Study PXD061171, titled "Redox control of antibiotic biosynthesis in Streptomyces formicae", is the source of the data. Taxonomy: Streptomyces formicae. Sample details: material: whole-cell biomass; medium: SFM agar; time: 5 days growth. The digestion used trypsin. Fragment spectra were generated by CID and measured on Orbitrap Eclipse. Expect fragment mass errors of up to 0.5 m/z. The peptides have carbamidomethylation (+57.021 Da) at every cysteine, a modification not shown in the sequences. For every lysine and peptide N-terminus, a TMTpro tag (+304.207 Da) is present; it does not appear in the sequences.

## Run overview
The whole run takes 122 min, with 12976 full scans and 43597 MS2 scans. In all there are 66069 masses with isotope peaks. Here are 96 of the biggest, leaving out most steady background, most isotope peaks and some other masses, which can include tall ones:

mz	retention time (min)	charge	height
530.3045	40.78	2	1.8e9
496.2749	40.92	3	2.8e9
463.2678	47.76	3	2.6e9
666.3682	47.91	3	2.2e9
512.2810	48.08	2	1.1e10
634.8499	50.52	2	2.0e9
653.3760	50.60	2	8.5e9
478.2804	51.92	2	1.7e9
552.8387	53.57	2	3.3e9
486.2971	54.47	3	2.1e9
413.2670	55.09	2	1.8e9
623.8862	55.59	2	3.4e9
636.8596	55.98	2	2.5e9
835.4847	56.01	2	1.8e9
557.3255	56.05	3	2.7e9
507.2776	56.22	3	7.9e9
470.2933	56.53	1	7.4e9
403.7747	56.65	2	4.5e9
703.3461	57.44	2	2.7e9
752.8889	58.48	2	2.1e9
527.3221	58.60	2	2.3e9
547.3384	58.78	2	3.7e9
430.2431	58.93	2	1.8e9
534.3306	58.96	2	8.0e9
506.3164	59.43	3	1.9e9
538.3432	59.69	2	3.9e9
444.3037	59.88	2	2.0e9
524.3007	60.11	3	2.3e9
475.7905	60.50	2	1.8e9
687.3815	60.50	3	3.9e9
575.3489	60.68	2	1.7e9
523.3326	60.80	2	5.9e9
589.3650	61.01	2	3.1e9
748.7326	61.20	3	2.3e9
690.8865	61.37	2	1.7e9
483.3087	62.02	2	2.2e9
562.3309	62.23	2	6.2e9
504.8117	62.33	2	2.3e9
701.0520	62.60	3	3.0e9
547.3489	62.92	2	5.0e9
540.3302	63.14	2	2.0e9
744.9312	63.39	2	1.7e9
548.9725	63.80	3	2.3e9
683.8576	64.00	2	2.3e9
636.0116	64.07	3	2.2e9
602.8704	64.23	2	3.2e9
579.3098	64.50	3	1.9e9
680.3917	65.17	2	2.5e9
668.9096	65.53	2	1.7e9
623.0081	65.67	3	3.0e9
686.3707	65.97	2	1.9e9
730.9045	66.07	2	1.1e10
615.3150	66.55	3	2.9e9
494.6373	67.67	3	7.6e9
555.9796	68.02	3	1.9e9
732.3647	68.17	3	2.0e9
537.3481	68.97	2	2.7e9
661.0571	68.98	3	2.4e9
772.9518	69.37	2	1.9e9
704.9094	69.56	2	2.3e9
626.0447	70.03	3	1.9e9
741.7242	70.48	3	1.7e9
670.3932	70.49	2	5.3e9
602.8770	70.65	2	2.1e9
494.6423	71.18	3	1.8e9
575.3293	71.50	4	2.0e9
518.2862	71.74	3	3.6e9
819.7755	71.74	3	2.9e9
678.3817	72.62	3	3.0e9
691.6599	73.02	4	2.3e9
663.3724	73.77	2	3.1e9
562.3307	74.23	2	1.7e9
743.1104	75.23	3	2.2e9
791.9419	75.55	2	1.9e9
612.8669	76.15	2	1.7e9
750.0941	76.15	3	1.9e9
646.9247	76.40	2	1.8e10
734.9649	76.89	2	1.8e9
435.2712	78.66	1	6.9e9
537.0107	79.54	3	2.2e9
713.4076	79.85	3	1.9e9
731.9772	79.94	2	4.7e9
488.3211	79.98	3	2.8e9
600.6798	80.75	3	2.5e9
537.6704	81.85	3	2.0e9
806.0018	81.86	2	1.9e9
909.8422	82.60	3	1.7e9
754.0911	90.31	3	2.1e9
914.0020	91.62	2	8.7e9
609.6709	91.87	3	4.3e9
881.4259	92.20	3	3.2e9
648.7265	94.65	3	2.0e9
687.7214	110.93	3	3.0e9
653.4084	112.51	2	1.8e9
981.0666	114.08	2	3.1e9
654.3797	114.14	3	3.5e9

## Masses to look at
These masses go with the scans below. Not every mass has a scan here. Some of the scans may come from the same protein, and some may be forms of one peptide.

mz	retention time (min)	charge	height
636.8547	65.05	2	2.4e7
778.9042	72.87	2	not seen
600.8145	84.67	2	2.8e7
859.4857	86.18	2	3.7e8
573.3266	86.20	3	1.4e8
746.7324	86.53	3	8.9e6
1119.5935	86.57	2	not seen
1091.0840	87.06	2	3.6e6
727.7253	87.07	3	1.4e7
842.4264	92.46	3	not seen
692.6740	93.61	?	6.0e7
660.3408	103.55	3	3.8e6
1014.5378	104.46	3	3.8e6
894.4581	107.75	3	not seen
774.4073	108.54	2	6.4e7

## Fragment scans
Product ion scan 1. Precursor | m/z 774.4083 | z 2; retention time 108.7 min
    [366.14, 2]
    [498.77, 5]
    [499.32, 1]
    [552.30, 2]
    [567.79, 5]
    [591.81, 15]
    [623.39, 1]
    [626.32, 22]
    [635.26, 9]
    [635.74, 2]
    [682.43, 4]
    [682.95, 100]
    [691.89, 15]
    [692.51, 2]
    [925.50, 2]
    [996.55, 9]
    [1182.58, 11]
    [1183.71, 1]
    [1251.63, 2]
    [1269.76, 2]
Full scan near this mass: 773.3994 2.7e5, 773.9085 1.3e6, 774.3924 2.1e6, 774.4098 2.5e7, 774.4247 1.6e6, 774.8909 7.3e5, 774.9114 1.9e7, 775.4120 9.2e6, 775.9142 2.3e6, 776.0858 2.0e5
Ranking:
  AEATTFAWSLF: 0.90
Interpreted peaks: 366.14 (y3), 552.30 (y4), 925.50 (b6), 996.55 (b7), 1182.58 (b8), 1183.71 (b8+i), 1251.63 (b9-18), 1269.76 (b9)

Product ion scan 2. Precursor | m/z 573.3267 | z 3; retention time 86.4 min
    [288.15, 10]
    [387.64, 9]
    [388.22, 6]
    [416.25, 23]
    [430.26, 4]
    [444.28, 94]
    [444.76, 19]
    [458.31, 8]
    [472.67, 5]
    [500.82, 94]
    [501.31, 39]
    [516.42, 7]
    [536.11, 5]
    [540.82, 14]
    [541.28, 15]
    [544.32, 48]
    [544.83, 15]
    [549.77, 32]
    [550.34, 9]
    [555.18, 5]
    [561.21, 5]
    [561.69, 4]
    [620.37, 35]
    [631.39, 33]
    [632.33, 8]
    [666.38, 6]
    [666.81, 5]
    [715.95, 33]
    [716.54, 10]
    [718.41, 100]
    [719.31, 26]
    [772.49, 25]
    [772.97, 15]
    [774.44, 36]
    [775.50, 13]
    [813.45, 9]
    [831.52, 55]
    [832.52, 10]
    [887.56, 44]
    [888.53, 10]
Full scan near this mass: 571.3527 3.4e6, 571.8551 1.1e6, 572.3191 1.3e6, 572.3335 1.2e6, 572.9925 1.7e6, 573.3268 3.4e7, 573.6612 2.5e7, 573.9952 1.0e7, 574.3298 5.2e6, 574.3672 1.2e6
Ranking:
  SLDPGLLSDEVLR: 0.99
Interpreted peaks: 288.15 (y2), 416.25 (y7^2), 444.28 (b6^2), 472.67 (y8^2), 500.82 (b7^2), 516.42 (y4), 540.82 (y10-18^2), 544.32 (b8^2), 549.77 (y10^2), 620.37 (b3), 631.39 (y5), 632.33 (y5+i), 666.38 (b10^2), 715.95 (b11^2), 718.41 (y6), 719.31 (y6+i), 772.49 (b12^2), 774.44 (b5), 775.50 (b5+i), 813.45 (y7-18), 831.52 (y7), 832.52 (y7+i), 887.56 (b6), 888.53 (b6+i)

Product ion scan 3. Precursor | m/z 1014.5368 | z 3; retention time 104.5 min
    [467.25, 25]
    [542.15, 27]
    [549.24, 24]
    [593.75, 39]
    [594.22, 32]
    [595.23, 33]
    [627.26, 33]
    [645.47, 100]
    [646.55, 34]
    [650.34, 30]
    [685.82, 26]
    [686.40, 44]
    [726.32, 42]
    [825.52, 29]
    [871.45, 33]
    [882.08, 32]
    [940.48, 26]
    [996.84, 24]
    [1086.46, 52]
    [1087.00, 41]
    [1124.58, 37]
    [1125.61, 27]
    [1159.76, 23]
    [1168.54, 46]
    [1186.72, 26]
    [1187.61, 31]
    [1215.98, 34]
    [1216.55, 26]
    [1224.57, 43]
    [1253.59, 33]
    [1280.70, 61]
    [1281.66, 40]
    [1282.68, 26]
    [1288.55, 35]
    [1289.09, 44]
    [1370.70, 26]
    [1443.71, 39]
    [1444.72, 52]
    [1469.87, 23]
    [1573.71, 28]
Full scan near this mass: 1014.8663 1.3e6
Ranking:
  GVLAPEDAELAVEYGVDALVVSNHGGR: 0.90
Interpreted peaks: 627.26 (y6), 645.47 (b4), 646.55 (b4+i), 685.82 (b11^2), 726.32 (y7), 825.52 (y8), 871.45 (b6), 1086.46 (y21^2), 1124.58 (y11), 1125.61 (y11+i), 1186.72 (b9), 1280.70 (y13), 1281.66 (y13+i), 1370.70 (b11), 1443.71 (y14), 1469.87 (b12)

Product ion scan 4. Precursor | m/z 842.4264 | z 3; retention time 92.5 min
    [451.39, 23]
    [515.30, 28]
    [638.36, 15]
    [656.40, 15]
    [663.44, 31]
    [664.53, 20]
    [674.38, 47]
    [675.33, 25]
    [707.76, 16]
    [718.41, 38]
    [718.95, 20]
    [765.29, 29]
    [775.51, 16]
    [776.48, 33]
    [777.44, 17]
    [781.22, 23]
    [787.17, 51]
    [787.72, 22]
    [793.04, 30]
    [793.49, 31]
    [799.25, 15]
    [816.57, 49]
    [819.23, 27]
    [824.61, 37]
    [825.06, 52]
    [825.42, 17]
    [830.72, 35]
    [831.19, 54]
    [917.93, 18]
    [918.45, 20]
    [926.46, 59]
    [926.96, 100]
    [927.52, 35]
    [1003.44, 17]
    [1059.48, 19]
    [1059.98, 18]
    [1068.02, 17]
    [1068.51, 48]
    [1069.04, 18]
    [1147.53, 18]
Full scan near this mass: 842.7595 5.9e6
Ranking:
  GTTVLGTLNNCSGGNTPWGTTL: 0.60
Interpreted peaks: 656.40 (y6-18), 663.44 (b4), 674.38 (y6), 675.33 (y6+i), 718.41 (b11^2), 775.51 (y7), 776.48 (b5), 777.44 (b5+i), 819.23 (b14^2), 926.96 (b16^2), 1003.44 (y10), 1068.51 (b18^2), 1147.53 (b20^2)

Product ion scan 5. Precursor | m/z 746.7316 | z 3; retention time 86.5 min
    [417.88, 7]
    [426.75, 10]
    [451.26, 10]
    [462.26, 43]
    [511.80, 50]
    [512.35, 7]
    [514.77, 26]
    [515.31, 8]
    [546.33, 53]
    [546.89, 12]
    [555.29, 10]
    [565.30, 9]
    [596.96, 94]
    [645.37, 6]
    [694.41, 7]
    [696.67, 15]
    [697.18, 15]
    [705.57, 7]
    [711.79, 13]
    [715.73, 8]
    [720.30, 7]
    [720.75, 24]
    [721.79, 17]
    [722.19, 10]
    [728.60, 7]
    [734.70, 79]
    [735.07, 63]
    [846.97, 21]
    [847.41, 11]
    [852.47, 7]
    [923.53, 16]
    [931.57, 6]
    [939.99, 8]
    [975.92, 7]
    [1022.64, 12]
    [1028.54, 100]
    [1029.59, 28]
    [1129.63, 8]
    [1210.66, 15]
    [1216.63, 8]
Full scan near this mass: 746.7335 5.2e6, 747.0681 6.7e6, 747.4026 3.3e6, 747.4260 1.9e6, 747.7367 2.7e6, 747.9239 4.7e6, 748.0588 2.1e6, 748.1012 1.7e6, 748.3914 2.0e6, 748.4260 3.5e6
Ranking:
  AIDTFAVSTPGTNIWAGRG: 0.90
Interpreted peaks: 426.75 (b5^2), 462.26 (b6^2), 511.80 (b7^2), 514.77 (y10^2), 546.33 (y5), 555.29 (b8^2), 565.30 (y11^2), 596.96 (b9-18^2), 645.37 (b10-18^2), 705.57 (b4), 846.97 (b14^2), 852.47 (b5), 923.53 (b6), 931.57 (y9), 939.99 (b15^2), 1022.64 (b7), 1028.54 (y10), 1029.59 (y10+i), 1129.63 (y11), 1210.66 (b9), 1216.63 (y12)

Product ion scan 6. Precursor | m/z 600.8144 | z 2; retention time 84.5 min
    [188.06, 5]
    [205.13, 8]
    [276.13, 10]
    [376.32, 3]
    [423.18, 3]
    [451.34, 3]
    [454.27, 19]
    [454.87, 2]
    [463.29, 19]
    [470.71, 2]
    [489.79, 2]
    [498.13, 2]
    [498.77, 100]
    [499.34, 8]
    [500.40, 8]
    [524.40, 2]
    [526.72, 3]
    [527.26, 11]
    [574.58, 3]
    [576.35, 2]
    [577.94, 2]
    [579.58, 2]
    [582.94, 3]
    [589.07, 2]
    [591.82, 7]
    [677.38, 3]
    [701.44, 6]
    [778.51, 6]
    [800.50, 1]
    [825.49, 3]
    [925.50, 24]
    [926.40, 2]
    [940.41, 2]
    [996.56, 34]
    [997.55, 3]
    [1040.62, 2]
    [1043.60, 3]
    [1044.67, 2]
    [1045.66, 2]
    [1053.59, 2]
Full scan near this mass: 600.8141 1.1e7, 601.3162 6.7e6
Against scan 1, the neutral mass is about 347.19 Da lighter. Shared peaks include that scan's b6 and b7. Shifted by that mass: scan 1's y4 to 205.13 (y1 here).
Ranking:
  AEATTFAW: 0.99
Interpreted peaks: 188.06 (y1-17), 205.13 (y1), 276.13 (y2), 376.32 (b1), 423.18 (y3), 524.40 (y4), 576.35 (b3), 591.82 (parent-18^2), 677.38 (b4), 778.51 (b5), 825.49 (y7), 925.50 (b6), 926.40 (b6+i), 996.56 (b7), 997.55 (b7+i)

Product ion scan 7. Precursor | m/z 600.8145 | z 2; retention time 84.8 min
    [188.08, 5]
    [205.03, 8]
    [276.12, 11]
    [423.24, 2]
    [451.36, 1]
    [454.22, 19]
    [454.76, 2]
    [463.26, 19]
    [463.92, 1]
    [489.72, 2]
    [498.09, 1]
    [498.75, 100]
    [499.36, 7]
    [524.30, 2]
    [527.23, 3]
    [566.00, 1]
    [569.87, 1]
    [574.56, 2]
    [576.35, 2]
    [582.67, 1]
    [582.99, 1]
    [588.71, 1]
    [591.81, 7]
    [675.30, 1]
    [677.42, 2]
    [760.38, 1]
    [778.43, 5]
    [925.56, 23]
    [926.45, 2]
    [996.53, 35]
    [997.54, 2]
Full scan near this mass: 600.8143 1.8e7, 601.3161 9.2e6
The same precursor as scan 6 and at about the same time. Recurring here: scan 6's b3, b4, b5, b6, b7, y1, y2 and y3.
Ranking:
  AEATTFAW: 0.99
Interpreted peaks: 188.08 (y1-17), 205.03 (y1), 276.12 (y2), 423.24 (y3), 576.35 (b3), 591.81 (parent-18^2), 677.42 (b4), 778.43 (b5), 925.56 (b6), 926.45 (b6+i), 996.53 (b7), 997.54 (b7+i)

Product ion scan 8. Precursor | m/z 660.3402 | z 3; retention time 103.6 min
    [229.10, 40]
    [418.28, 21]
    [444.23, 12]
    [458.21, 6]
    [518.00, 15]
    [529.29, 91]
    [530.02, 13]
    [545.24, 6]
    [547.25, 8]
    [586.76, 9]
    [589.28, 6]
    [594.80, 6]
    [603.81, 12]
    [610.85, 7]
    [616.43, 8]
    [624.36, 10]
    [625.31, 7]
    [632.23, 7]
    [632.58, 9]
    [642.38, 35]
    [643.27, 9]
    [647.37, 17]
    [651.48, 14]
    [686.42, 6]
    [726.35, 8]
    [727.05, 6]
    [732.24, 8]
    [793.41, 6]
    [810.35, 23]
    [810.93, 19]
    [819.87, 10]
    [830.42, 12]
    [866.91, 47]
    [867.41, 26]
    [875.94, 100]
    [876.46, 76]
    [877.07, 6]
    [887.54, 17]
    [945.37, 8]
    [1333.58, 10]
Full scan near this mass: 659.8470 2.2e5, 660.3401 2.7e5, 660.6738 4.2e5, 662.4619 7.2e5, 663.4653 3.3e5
Ranking:
  LPADGEFDGSGTWIPL: 0.90
Interpreted peaks: 229.10 (y2), 418.28 (b1), 444.23 (b6^2), 518.00 (b7^2), 594.80 (b9-18^2), 603.81 (b9^2), 647.37 (b10^2), 686.42 (y6), 726.35 (b12^2), 810.35 (b13-18^2), 819.87 (b13^2), 830.42 (y8), 866.91 (b14-18^2), 875.94 (b14^2), 887.54 (b6), 945.37 (y9)

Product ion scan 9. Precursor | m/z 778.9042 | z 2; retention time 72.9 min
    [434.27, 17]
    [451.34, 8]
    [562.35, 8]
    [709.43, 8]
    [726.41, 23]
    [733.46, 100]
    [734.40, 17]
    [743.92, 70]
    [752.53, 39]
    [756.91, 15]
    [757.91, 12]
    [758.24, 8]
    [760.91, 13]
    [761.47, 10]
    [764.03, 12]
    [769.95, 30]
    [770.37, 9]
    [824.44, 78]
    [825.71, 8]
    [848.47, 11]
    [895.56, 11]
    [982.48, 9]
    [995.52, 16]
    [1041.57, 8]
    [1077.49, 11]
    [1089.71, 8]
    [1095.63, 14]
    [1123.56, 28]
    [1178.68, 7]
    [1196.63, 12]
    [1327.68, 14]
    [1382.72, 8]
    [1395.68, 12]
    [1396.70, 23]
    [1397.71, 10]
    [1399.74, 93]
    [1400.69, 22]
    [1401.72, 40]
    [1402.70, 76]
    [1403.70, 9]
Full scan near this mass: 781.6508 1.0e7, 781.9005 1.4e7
Ranking:
  EQFDASITWR: 0.99
Interpreted peaks: 434.27 (b1), 562.35 (b2), 709.43 (b3), 733.46 (y6), 734.40 (y6+i), 769.95 (parent-18^2), 824.44 (b4), 848.47 (y7), 895.56 (b5), 982.48 (b6), 995.52 (y8), 1077.49 (b7-18), 1095.63 (b7), 1123.56 (y9), 1178.68 (b8-18), 1196.63 (b8), 1382.72 (b9)

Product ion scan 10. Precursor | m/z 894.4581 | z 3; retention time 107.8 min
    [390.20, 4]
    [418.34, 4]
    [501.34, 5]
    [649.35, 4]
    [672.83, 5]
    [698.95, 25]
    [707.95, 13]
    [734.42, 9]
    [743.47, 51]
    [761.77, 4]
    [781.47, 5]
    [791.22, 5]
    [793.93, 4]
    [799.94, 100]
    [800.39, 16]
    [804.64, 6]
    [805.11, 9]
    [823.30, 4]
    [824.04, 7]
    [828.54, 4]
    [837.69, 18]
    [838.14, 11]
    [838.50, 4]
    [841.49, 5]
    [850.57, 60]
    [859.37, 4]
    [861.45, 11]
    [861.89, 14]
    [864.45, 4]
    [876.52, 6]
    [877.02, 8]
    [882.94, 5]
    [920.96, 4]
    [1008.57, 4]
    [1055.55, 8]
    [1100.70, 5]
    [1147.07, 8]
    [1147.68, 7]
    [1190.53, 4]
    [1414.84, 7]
Ranking:
  LPAPVWDFLEGGSGTESMLSAGR: 0.60
Interpreted peaks: 390.20 (y4), 418.34 (b1), 793.93 (b12^2), 799.94 (y16^2), 828.54 (b13-18^2), 837.69 (b13^2), 850.57 (y8), 1008.57 (y10), 1147.07 (b19^2)

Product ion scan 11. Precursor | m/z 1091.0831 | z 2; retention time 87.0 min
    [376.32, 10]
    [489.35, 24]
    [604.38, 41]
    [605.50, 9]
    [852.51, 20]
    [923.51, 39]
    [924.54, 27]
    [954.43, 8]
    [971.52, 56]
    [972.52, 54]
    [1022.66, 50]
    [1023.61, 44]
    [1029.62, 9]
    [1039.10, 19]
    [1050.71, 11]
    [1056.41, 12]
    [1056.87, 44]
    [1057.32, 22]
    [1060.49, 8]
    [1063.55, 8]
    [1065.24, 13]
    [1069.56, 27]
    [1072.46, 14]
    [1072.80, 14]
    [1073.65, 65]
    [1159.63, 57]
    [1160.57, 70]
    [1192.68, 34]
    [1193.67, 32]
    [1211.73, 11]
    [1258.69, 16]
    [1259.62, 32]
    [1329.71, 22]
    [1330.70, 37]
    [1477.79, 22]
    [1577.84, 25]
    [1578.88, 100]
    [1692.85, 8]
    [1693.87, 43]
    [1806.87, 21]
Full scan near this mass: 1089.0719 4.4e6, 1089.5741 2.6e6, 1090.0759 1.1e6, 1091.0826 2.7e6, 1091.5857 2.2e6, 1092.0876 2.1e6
Against scan 5, this peptide measures about 57.02 Da lighter. The peaks in common include that scan's b5, b6 and b7. Moved by the same mass: scan 5's y10 to 971.52 (y9 here), y11 to 1072.46 (y10 here), y12 to 1159.63 (y11 here).
Ranking:
  AIDTFAVSTPGTNIWAGR: 0.99
Interpreted peaks: 376.32 (b1), 489.35 (b2 or y4), 604.38 (b3), 605.50 (b3+i), 852.51 (b5), 923.51 (b6), 924.54 (b6+i), 954.43 (y9-17), 971.52 (y9), 1022.66 (b7), 1072.46 (y10), 1159.63 (y11), 1192.68 (b9-18), 1193.67 (b9-18+i), 1258.69 (y12), 1329.71 (y13), 1577.84 (y15)

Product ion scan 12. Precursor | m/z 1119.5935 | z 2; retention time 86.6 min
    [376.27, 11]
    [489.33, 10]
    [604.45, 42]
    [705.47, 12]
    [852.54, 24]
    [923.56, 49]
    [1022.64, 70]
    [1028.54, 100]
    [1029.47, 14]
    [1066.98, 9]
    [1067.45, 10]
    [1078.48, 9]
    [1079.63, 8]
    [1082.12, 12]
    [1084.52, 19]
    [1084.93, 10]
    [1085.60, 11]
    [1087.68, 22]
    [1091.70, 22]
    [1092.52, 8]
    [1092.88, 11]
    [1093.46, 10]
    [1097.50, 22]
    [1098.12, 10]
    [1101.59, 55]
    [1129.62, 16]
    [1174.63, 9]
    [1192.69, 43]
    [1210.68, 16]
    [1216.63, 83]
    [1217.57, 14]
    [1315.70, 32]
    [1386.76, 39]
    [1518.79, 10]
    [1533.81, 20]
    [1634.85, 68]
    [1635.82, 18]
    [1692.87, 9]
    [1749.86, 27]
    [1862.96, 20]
The same neutral mass as scan 5, at another charge and at about the same time. The peaks in common include that scan's b4, b5, b6, b7, b9, y10, y11 and y12.
Ranking:
  AIDTFAVSTPGTNIWAGRG: 0.99
Interpreted peaks: 376.27 (b1), 489.33 (b2), 604.45 (b3), 705.47 (b4), 852.54 (b5), 923.56 (b6), 1022.64 (b7), 1028.54 (y10), 1029.47 (y10+i), 1082.12 (b18^2), 1091.70 (b8-18), 1092.52 (b8-18+i), 1129.62 (y11), 1192.69 (b9-18), 1210.68 (b9), 1216.63 (y12), 1217.57 (y12+i), 1315.70 (y13), 1386.76 (y14), 1533.81 (y15), 1634.85 (y16), 1635.82 (y16+i), 1692.87 (b14), 1749.86 (y17), 1862.96 (y18)

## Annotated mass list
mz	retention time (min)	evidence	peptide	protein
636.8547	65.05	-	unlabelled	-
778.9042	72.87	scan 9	EQFDASITWR	L-lactate dehydrogenase (A0A291QJ43)
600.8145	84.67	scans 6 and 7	AEATTFAW	Phosphatase (A0A291QCK8)
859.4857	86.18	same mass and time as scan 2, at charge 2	SLDPGLLSDEVLR	Putative ion channel subunit (A0A291QED4)
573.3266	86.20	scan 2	SLDPGLLSDEVLR	Putative ion channel subunit (A0A291QED4)
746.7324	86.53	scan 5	AIDTFAVSTPGTNIWAGRG	Putative ion channel subunit (A0A291QED4)
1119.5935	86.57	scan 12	AIDTFAVSTPGTNIWAGRG	Putative ion channel subunit (A0A291QED4)
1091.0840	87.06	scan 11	AIDTFAVSTPGTNIWAGR	Putative ion channel subunit (A0A291QED4)
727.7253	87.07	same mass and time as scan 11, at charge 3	AIDTFAVSTPGTNIWAGR	Putative ion channel subunit (A0A291QED4)
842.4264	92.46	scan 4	GTTVLGTLNNCSGGNTPWGTTL (uncertain)	Phosphatase (A0A291QCK8), if the peptide is right
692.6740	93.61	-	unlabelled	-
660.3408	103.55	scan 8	LPADGEFDGSGTWIPL	Phosphatase (A0A291QCK8)
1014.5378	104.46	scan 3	GVLAPEDAELAVEYGVDALVVSNHGGR	L-lactate dehydrogenase (A0A291QJ43)
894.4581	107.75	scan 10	LPAPVWDFLEGGSGTESMLSAGR (uncertain)	L-lactate dehydrogenase (A0A291QJ43), if the peptide is right
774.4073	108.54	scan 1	AEATTFAWSLF	Phosphatase (A0A291QCK8)

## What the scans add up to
- Scans 1, 6, 7 and 8: 3 peptides of Phosphatase (KY5_4167, A0A291QCK8). These scans cover residues 445-460 and 554-564 of its 699 residues. Scan 4 may belong here too.
- Scans 2, 5, 11 and 12: 3 peptides of Putative ion channel subunit (KY5_5152c, A0A291QED4). These scans cover residues 263-275 and 337-355 of its 355 residues.
- Scans 3 and 9: 2 peptides of L-lactate dehydrogenase (KY5_6713, A0A291QJ43). These scans cover residues 207-216 and 233-259 of its 359 residues. Scan 10 may belong here too.